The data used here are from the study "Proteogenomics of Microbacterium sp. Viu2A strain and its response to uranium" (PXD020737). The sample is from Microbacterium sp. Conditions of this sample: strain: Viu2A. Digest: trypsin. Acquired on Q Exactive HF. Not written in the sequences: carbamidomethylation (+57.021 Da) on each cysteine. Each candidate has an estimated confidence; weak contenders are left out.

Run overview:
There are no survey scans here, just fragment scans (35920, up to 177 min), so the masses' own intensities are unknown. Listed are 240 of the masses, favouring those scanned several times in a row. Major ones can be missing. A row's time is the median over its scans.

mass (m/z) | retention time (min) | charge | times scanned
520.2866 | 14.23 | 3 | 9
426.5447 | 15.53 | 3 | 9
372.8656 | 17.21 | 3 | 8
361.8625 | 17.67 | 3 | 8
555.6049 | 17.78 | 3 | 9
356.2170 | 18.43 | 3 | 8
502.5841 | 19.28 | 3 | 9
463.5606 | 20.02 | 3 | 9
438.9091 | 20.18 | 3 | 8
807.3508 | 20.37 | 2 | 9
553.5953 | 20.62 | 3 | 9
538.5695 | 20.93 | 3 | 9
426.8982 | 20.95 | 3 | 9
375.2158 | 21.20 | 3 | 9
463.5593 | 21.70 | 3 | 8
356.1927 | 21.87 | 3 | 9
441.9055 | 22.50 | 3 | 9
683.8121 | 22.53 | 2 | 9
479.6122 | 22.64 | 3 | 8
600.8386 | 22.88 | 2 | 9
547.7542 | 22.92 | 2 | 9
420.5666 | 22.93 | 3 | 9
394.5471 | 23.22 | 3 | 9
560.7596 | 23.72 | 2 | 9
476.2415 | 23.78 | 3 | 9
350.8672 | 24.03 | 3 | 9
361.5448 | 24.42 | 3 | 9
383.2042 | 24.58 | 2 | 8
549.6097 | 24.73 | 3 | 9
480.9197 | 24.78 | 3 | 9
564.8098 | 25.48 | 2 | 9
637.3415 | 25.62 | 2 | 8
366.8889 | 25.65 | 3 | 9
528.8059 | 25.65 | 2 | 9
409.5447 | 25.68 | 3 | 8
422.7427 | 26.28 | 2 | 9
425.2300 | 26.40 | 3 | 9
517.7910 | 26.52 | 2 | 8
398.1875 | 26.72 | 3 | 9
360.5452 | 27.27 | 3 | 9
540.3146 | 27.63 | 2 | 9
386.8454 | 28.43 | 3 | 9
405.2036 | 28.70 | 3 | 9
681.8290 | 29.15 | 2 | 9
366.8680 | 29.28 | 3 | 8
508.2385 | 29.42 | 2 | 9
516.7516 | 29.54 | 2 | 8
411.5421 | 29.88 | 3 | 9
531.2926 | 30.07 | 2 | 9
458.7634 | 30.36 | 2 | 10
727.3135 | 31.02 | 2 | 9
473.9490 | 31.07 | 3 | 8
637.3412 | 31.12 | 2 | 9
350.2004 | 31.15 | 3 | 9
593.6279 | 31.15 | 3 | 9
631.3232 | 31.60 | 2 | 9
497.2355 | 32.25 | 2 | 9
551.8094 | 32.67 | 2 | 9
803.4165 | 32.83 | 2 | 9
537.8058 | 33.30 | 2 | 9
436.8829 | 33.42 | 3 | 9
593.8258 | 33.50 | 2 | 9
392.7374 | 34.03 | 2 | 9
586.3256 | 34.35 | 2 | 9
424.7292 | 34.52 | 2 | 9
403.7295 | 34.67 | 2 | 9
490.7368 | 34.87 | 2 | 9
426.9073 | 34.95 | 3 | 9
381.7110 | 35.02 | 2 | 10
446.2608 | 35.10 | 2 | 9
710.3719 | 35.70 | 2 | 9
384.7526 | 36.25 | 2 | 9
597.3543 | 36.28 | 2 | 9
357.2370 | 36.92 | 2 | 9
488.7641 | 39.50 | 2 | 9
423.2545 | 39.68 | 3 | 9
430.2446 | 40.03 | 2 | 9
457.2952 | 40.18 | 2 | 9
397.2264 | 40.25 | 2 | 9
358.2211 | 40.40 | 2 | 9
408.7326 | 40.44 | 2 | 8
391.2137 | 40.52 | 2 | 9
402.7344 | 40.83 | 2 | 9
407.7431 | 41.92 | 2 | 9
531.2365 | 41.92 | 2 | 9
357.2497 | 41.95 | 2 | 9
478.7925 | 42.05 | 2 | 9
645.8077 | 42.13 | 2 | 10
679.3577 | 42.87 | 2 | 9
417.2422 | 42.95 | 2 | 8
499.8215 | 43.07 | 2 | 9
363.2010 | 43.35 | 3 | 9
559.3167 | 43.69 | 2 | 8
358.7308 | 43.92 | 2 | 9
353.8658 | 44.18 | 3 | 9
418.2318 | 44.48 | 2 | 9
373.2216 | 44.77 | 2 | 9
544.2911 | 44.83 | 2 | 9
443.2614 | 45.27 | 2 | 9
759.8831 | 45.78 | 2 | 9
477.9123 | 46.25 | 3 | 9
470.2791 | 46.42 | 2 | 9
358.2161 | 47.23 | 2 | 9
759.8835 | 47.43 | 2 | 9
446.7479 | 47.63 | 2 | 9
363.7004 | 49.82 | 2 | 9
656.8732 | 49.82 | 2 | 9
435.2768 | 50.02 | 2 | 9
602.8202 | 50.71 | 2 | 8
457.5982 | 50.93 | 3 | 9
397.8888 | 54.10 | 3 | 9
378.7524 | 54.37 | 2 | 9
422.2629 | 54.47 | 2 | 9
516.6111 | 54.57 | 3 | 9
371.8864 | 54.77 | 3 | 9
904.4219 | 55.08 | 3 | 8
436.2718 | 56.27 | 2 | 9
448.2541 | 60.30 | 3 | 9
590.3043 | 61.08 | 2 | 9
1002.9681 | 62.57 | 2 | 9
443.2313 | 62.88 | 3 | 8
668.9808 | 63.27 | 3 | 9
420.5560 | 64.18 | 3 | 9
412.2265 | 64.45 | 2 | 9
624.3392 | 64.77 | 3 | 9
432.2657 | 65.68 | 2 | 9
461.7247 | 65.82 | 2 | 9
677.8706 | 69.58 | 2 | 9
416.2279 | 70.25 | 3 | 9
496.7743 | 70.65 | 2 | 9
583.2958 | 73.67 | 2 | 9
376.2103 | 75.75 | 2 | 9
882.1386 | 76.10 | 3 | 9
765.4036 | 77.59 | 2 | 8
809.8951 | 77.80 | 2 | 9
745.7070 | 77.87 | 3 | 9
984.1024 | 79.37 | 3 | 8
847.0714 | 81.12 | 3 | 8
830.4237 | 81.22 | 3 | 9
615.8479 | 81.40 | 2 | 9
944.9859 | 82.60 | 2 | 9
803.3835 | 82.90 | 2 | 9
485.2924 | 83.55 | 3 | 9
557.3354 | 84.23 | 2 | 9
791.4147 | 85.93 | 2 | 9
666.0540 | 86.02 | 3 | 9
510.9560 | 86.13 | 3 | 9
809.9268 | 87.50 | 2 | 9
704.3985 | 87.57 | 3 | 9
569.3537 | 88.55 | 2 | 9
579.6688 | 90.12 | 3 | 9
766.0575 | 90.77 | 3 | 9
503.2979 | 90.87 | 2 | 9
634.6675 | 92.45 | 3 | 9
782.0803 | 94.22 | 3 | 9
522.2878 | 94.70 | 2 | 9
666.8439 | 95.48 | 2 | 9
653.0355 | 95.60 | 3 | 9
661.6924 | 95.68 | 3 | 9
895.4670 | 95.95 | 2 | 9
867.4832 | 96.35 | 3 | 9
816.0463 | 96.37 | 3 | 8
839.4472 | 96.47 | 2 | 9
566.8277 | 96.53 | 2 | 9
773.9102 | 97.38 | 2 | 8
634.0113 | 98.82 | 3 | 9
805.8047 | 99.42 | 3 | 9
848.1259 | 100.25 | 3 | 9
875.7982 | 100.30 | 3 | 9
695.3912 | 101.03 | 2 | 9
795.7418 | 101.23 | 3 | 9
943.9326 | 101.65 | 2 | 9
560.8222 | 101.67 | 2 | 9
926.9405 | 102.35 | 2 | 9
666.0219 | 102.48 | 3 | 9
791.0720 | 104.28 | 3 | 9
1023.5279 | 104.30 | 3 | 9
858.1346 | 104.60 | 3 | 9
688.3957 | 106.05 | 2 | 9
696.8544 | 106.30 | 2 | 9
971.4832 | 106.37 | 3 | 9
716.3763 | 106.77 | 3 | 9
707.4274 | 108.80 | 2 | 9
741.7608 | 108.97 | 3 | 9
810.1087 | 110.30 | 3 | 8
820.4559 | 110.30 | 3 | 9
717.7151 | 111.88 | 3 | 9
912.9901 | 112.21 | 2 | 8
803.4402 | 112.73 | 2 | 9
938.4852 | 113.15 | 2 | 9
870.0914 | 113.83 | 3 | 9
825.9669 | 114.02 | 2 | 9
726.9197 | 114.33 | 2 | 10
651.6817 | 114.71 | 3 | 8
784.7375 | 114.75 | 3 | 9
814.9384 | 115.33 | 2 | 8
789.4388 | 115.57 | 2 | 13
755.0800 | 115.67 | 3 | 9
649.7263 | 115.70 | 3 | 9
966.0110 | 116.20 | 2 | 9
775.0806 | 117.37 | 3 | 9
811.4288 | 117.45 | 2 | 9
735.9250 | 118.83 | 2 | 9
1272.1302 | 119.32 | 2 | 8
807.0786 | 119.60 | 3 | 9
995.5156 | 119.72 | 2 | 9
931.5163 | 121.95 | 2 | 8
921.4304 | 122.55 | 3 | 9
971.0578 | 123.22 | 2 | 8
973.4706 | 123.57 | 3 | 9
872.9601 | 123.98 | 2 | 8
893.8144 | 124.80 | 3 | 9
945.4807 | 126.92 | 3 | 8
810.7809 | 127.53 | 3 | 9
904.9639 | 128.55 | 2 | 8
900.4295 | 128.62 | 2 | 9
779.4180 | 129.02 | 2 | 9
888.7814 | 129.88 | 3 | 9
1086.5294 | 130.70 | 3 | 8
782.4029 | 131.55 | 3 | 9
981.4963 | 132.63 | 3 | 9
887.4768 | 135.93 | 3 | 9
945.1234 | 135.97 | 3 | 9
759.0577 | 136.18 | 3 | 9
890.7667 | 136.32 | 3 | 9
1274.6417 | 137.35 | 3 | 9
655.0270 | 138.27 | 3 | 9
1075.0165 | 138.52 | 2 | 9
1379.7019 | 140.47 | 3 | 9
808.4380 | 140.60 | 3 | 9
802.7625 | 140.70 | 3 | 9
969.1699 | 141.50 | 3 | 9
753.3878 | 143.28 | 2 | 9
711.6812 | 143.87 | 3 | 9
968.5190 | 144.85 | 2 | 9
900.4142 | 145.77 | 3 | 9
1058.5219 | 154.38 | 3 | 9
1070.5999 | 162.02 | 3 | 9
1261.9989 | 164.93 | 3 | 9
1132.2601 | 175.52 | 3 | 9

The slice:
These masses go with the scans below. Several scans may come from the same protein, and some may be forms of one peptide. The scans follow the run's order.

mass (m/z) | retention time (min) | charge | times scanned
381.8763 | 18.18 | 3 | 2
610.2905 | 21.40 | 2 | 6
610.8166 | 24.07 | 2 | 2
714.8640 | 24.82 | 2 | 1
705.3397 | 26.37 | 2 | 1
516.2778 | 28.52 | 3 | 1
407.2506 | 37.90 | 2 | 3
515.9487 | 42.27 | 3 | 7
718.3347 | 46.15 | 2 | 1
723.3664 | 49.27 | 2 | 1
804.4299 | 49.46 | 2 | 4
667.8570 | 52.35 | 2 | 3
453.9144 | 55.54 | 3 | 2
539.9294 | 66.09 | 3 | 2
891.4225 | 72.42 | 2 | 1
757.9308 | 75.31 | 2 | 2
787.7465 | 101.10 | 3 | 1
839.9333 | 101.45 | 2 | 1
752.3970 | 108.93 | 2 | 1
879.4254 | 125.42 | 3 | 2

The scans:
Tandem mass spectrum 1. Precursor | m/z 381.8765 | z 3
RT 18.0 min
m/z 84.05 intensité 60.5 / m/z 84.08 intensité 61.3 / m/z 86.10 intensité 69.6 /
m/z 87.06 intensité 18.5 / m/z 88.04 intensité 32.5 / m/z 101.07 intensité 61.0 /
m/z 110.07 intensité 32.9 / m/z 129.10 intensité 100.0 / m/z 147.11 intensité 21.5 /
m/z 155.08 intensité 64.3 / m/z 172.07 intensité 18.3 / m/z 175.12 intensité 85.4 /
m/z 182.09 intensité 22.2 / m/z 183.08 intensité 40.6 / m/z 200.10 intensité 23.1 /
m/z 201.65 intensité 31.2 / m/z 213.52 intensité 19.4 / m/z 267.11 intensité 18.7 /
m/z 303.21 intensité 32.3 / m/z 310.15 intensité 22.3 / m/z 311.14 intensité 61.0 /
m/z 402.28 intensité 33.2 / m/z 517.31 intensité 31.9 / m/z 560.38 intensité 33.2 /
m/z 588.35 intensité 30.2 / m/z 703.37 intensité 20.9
Fragment ions:
175.12  y1
86.10  L/I immonium
84.08  K-NH3 immonium
311.14  b3-NH3
101.07  a1
84.05  Q-NH3 immonium
183.08  b2-NH3
402.28  y3
88.04  D immonium
303.21  y2
517.31  y4
201.65  y3 2+
588.35  y5
200.10  b2
310.15  b3-H2O
182.09  b2-H2O
703.37  y6
Candidate sequences: {"QAQLDADVKR": 0.99}

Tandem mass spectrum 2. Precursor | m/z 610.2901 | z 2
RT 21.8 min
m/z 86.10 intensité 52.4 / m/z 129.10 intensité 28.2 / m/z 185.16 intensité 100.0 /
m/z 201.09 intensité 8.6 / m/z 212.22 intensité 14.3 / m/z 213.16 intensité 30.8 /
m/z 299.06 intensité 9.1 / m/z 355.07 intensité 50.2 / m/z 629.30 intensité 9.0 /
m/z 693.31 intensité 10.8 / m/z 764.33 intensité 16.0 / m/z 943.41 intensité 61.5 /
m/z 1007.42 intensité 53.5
Fragment ions:
185.16  a2
1007.42  y10
86.10  L/I immonium
213.16  b2
764.33  y7
693.31  y6
629.30  y6-CH4SO
201.09  internal-EA
Candidate sequences: {"LVGGEAAM[+15.9949]DNAR": 0.90}

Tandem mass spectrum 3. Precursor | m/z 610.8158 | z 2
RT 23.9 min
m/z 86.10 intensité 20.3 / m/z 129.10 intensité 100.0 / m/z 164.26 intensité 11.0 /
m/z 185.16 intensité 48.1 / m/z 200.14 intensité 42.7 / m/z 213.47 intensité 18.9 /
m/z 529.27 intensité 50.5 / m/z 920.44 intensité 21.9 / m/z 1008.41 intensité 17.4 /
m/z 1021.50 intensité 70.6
Fragment ions:
1021.50  y9
529.27  y5
200.14  b2
920.44  y8
Candidate sequences: {"AKTYEVPEAGR": 0.90}

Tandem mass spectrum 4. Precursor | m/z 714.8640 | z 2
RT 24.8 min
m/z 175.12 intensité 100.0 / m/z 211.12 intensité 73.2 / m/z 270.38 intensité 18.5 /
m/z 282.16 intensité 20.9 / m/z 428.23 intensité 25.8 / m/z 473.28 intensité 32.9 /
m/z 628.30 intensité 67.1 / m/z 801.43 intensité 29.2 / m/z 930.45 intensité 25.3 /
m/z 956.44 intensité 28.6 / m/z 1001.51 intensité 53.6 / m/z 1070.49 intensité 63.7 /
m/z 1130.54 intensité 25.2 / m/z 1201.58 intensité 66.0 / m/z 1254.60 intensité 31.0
Fragment ions:
175.12  y1
211.12  b2-NH3
628.30  b6
1201.58  y11
1070.49  b10
1001.51  y9
473.28  y4
1254.60  b12
801.43  y7
956.44  b9
428.23  b4
930.45  y8
1130.54  y10
282.16  b3-NH3
Candidate sequences: {"ARAEAEQAENLAR": 0.99}

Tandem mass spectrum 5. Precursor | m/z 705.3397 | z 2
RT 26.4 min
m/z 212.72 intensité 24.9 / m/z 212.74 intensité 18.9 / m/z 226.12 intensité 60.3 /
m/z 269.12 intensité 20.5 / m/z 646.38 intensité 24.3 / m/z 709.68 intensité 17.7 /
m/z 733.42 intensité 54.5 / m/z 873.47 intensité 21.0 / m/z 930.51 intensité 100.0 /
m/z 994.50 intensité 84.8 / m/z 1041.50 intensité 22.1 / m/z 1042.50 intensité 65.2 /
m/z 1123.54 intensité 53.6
Fragment ions:
930.51  y10-CH4SO
994.50  y10
733.42  y7
1123.54  y11
646.38  y6
269.12  b4-H2O
Candidate sequences: {"AGGTEGGM[+15.9949]STGTVLR": 0.90}

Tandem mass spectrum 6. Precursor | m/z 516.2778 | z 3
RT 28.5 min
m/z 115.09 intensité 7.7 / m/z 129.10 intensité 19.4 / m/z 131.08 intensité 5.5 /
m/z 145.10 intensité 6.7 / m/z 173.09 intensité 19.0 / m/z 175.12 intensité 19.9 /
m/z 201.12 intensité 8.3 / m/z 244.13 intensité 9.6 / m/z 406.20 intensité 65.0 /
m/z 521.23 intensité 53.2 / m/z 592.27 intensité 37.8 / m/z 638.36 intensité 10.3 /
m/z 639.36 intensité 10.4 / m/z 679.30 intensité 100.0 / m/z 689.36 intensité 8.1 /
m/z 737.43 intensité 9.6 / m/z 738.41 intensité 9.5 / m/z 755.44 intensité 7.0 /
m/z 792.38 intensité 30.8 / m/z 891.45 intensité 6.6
Fragment ions:
679.30  y7
406.20  y4
521.23  y5
592.27  y6
792.38  y8
175.12  y1
173.09  internal-TA
638.36  b6-H2O
737.43  b7-H2O
738.41  b7-NH3
201.12  internal-LS
755.44  b7
145.10  internal-TA-CO
891.45  y9
Candidate sequences: {"QKVQTAVLSADGSSR": 0.99}

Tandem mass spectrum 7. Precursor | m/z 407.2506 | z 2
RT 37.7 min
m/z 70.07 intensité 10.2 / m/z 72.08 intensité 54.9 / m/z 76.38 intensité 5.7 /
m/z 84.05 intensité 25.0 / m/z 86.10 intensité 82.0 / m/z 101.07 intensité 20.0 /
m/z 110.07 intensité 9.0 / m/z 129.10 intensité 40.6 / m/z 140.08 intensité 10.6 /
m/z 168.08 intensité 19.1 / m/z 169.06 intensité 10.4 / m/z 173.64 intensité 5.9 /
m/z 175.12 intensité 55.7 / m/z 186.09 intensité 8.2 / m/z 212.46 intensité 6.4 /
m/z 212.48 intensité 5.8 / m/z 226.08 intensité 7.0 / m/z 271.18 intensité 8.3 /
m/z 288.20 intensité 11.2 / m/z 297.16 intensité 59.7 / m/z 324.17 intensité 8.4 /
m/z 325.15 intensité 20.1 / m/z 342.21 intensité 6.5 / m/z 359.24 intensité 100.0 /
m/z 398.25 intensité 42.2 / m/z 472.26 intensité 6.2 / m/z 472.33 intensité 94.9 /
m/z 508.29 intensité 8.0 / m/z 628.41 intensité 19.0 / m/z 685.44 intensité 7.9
Fragment ions:
359.24  y3
472.33  y4
86.10  L/I immonium
175.12  y1
72.08  V immonium
398.25  parent-H2O 2+
84.05  Q-NH3 immonium
325.15  b4-NH3
101.07  a1
168.08  b2-H2O
628.41  y6
288.20  y2
169.06  b2-NH3
324.17  b4-H2O
271.18  y2-NH3
186.09  b2
508.29  b6-H2O
685.44  y7
226.08  b3-NH3
342.21  y3-NH3
Candidate sequences: {"QGGVIAIR": 0.99}

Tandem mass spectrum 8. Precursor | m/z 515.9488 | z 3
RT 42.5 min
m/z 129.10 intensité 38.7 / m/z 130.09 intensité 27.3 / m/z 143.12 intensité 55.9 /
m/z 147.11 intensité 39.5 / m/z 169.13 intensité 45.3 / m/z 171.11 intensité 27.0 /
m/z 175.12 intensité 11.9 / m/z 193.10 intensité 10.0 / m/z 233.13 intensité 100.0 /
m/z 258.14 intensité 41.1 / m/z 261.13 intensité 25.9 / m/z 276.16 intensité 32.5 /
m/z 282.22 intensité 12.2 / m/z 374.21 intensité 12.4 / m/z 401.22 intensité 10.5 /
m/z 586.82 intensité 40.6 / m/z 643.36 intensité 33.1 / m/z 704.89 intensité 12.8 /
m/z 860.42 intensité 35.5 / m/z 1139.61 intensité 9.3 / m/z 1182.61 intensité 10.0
Fragment ions:
233.13  a2
258.14  y2-H2O
586.82  y10 2+
147.11  y1
129.10  y1-H2O
643.36  y11 2+
276.16  y2
130.09  y1-NH3
261.13  b2
374.21  b3
Candidate sequences: {"M[+15.9949]LIAQRPTLTEEK": 0.90}

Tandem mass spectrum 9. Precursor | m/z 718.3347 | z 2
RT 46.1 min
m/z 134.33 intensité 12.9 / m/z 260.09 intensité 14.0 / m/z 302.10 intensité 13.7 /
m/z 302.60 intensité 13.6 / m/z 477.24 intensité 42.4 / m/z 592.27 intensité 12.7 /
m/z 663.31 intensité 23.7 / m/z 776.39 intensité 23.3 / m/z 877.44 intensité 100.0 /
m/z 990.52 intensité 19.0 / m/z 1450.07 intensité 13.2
Fragment ions:
877.44  y9
477.24  y5
663.31  y7
776.39  y8
990.52  y10
260.09  b3
302.10  internal-DAD
592.27  y6
Candidate sequences: {"GSDADITIADAGSSR": 0.99}

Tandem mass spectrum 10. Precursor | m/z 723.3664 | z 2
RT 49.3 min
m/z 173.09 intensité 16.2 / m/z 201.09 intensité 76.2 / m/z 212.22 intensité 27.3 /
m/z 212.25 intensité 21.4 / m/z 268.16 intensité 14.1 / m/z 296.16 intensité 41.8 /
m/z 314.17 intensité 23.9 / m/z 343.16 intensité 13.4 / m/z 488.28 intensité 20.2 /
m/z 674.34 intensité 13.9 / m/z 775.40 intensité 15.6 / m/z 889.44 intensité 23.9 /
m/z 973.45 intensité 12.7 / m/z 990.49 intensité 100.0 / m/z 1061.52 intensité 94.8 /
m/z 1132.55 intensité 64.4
Fragment ions:
990.49  y9
1061.52  y10
201.09  b2
1132.55  y11
296.16  b3-H2O
314.17  b3
889.44  y8
488.28  y4
173.09  a2
775.40  y7
674.34  y6
973.45  y9-NH3
Candidate sequences: {"EALAATNTADLAER": 0.99}

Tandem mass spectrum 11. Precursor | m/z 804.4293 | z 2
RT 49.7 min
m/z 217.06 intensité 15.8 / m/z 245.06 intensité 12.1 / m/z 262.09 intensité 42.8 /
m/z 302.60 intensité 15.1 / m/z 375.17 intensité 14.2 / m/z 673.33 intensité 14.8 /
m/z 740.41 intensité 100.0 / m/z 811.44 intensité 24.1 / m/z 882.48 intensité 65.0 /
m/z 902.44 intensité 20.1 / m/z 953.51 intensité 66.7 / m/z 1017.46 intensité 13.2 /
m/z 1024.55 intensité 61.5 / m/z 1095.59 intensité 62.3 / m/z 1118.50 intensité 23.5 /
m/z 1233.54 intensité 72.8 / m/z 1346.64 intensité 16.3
Fragment ions:
740.41  y7
953.51  y10
882.48  y9
1095.59  y12
1024.55  y11
811.44  y8
Candidate sequences: {"GIGEGVAAAAAPAPAQTR": 0.90}

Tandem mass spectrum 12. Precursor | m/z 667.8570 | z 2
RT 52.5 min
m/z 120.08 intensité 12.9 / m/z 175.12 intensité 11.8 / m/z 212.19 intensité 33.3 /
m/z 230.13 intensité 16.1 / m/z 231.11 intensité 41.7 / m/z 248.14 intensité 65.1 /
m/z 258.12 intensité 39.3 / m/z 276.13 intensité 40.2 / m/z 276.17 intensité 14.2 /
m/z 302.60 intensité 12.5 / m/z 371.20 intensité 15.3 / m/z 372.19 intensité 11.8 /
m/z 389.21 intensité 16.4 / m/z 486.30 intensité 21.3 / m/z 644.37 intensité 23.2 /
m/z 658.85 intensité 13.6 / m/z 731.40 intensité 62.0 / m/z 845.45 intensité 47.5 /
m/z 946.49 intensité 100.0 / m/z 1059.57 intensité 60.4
Fragment ions:
946.49  y9
248.14  a2
731.40  y7
1059.57  y10
845.45  y8
276.13  b2
258.12  b2-H2O
644.37  y6
486.30  y4
389.21  b3
371.20  b3-H2O
276.17  y2
658.85  parent-H2O 2+
120.08  F immonium
372.19  b3-NH3
175.12  y1
Candidate sequences: {"QFITNSGTPITR": 0.99}

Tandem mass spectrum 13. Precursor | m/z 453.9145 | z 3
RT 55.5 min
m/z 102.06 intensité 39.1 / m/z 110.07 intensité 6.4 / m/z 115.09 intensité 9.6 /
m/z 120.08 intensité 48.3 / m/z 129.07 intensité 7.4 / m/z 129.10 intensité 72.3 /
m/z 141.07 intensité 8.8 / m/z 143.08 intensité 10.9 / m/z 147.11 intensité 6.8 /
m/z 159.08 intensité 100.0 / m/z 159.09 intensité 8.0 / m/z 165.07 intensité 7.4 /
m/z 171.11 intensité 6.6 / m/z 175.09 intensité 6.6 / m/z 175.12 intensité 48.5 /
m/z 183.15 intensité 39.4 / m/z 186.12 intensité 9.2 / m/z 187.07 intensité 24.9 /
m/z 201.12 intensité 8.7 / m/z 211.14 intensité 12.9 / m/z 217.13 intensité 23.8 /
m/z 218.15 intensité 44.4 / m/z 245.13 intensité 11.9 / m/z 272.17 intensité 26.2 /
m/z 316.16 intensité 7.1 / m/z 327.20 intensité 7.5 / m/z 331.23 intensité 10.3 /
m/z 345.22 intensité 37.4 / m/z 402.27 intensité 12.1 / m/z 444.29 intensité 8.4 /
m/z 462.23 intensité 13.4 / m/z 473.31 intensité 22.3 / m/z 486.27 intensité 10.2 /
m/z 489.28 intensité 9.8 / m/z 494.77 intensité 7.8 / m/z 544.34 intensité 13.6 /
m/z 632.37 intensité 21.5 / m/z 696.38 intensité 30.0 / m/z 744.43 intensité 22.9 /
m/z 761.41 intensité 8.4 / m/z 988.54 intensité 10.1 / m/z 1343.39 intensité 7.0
Fragment ions:
159.08  a2
129.10  y1-H2O
120.08  F immonium
218.15  y2
102.06  E immonium
187.07  b2
744.43  y8
473.31  y5
544.34  y6
402.27  y4
331.23  y3
988.54  y10
201.12  y2-NH3
494.77  y10 2+
327.20  internal-AAAI
147.11  y1
Candidate sequences: {"DAGKPFAEAAAIAK": 0.99}

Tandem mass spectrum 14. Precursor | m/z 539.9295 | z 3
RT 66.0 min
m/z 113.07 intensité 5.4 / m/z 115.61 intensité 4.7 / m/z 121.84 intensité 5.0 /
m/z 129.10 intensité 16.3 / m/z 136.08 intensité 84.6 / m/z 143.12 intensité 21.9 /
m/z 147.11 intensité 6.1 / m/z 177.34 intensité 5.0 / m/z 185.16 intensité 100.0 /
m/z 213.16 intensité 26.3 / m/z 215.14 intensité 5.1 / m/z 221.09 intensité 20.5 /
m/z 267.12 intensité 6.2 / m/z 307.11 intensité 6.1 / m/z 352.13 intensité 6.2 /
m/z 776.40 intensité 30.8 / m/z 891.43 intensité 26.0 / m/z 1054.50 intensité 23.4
Fragment ions:
185.16  a2
136.08  Y immonium
776.40  y7
213.16  b2
891.43  y8
1054.50  y9
221.09  internal-YG
129.10  y1-H2O
352.13  internal-YGM
147.11  y1
Candidate sequences: {"VIYGMYDGGFRPDK": 0.90}

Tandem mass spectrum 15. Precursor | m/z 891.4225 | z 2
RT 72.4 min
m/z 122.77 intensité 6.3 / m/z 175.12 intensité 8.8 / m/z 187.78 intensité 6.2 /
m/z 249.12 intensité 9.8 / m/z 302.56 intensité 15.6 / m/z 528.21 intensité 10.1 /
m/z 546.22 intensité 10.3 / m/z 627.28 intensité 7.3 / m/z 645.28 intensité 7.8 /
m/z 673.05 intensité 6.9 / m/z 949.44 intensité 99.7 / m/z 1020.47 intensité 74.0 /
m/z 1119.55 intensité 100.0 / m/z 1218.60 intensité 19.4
Fragment ions:
1119.55  y10
949.44  y8
1020.47  y9
1218.60  y11
546.22  b5-H2O
249.12  a2
175.12  y1
645.28  b6-H2O
Candidate sequences: {"EFADTVVAPQAYEADR": 0.90}

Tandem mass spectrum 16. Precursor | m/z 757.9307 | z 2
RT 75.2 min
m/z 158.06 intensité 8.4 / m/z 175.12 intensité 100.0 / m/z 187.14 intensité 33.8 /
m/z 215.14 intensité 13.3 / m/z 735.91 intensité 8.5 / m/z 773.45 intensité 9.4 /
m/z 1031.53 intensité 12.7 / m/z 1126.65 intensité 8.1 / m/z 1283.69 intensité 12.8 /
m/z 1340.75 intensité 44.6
Fragment ions:
175.12  y1
1340.75  b12
187.14  a2
215.14  b2
1283.69  y11-NH3
1031.53  y9
773.45  y7
1126.65  b10
Candidate sequences: {"TIIREELTGIVDR": 0.80, "TIIRDELTAIVDR": 0.10}
More than one sequence is compatible with the scan.

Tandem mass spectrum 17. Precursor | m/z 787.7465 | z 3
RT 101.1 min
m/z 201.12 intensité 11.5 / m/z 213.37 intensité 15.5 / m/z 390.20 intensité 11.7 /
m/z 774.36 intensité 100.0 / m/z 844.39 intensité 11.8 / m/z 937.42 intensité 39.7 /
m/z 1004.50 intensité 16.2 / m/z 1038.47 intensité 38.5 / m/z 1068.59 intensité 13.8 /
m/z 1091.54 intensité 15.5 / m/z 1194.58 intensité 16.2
Fragment ions:
774.36  y8
937.42  y9
1038.47  y10
1194.58  y12
1068.59  b10
390.20  y4
201.12  internal-VT
Candidate sequences: {"LGKDVVDLLDVGVTYPTADGGEK": 0.90}

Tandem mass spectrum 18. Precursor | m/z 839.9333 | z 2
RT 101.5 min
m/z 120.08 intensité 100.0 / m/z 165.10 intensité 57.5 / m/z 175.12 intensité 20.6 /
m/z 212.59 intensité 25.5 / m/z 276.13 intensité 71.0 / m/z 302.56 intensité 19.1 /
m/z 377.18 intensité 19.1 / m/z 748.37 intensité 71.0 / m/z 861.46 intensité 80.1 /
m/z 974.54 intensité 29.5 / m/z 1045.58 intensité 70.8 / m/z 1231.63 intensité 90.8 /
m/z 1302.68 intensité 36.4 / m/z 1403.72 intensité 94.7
Fragment ions:
120.08  F immonium
1403.72  y13
1231.63  y11
861.46  y7
276.13  b2
748.37  y6
1045.58  y9
1302.68  y12
974.54  y8
175.12  y1
377.18  b3
Candidate sequences: {"FQTAGEALLSWTAQR": 0.99}

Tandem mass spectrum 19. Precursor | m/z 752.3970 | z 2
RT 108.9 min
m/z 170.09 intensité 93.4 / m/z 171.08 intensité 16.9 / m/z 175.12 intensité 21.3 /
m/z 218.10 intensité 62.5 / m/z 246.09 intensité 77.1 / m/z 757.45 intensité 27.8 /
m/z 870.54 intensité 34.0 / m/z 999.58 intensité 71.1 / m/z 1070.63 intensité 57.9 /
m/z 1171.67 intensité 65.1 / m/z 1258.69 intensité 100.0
Fragment ions:
1258.69  y11
246.09  b2
999.58  y8
1171.67  y10
218.10  a2
1070.63  y9
870.54  y7
757.45  y6
175.12  y1
Candidate sequences: {"NMSTAEIIEQIVR": 0.99}

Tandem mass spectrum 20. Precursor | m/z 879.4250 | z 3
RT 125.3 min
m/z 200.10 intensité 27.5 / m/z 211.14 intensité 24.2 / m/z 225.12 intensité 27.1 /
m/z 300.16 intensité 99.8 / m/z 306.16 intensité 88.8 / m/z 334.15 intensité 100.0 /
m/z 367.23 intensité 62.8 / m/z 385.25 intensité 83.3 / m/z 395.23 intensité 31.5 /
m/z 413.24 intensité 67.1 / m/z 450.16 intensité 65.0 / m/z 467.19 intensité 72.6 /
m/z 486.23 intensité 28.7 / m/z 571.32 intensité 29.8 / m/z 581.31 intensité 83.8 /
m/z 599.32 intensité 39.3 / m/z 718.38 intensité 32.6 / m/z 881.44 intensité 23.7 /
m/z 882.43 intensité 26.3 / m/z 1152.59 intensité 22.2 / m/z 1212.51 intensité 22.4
Fragment ions: no assignments
Candidate sequences: unidentified

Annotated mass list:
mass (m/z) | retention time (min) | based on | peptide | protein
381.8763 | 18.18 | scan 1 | QAQLDADVKR | Flotillin (A0A4Y4BDU8)
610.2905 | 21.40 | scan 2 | LVGGEAAM[+15.9949]DNAR | Acyl-CoA dehydrogenase family protein (A0ACD4B1F0)
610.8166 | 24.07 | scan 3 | AKTYEVPEAGR | gyrA
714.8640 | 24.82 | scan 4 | ARAEAEQAENLAR | Flotillin (A0A4Y4BDU8)
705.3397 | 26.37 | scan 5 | AGGTEGGM[+15.9949]STGTVLR | aroC
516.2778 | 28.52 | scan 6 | QKVQTAVLSADGSSR | Flotillin (A0A4Y4BDU8)
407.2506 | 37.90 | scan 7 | QGGVIAIR | gyrA
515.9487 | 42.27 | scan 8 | M[+15.9949]LIAQRPTLTEEK | DNA-directed RNA polymerase subunit alpha (A0ACD4B485)
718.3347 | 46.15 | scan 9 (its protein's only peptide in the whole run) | GSDADITIADAGSSR | DUF2662 domain-containing protein (A0AAD3X210) (rests on one peptide)
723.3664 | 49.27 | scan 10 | EALAATNTADLAER | ABC transporter (A0A4Y4B9W0)
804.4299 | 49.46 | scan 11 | GIGEGVAAAAAPAPAQTR | Flotillin (A0A4Y4BDU8)
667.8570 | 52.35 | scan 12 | QFITNSGTPITR | Acyl-CoA dehydrogenase family protein (A0ACD4B1F0)
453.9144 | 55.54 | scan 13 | DAGKPFAEAAAIAK | Acyl-CoA dehydrogenase family protein (A0ACD4B1F0)
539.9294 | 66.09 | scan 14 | VIYGMYDGGFRPDK | gyrA
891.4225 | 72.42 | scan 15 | EFADTVVAPQAYEADR | Acyl-CoA dehydrogenase family protein (A0ACD4B1F0)
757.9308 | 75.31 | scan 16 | TIIREELTGIVDR (uncertain) | gyrA, if the peptide is right
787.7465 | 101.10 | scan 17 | LGKDVVDLLDVGVTYPTADGGEK | ABC-F family ATP-binding cassette domain-containing protein (A0AAD3X217)
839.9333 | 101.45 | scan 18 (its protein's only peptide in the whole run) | FQTAGEALLSWTAQR | DUF1990 domain-containing protein (A0A4Y4B5R6) (rests on one peptide)
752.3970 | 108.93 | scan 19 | NMSTAEIIEQIVR | rlmN
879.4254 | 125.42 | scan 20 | not assigned | -

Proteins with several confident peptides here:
- Scans 1, 4, 6 and 11: 4 peptides of Flotillin (MLI01_29580, A0A4Y4BDU8, Microbacterium maritypicum). These scans cover residues 51-65, 268-280, 296-305 and 499-516 of its 534 residues.
- Scans 2, 12, 13 and 15: 4 peptides of Acyl-CoA dehydrogenase family protein (NMQ05_09255, A0ACD4B1F0, Microbacterium maritypicum). These scans cover residues 17-32, 154-165 and 308-333 of its 382 residues.
- Scans 3, 7 and 14: 3 peptides of DNA gyrase subunit A (gyrA, A0ACD4B600, Microbacterium maritypicum). These scans cover residues 56-69, 580-590 and 646-653 of its 851 residues. Scan 16 may belong here too.